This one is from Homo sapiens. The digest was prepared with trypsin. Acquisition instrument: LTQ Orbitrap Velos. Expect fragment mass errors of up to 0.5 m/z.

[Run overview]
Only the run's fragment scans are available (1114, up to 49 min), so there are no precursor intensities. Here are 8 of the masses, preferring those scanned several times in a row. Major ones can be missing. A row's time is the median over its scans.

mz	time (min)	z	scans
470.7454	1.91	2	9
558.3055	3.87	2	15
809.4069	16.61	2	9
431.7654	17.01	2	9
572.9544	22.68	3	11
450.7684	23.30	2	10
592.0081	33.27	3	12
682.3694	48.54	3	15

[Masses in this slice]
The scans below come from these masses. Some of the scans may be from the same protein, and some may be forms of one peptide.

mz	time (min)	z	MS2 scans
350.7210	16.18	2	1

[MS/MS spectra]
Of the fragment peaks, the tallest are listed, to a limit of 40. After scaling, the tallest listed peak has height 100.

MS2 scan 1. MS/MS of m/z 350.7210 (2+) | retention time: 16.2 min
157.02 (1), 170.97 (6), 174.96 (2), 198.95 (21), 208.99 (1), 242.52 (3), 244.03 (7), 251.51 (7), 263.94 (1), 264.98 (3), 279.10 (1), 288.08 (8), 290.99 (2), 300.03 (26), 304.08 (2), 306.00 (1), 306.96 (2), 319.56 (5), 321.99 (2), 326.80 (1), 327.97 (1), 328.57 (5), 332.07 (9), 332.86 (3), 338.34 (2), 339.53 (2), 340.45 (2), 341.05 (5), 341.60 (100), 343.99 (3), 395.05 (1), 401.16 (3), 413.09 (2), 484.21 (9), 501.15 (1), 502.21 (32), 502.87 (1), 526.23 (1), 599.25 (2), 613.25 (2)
Explained peaks: no ion series assigned
Candidate sequences: unassigned

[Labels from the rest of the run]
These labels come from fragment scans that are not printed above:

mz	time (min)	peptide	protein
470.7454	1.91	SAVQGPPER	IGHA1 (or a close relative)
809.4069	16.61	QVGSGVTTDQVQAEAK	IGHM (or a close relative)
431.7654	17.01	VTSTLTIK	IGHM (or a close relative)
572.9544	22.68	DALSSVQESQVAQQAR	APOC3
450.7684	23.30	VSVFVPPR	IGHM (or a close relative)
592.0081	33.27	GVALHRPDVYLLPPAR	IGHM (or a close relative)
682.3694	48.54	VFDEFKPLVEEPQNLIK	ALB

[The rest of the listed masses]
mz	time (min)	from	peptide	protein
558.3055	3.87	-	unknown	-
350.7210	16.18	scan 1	unknown	-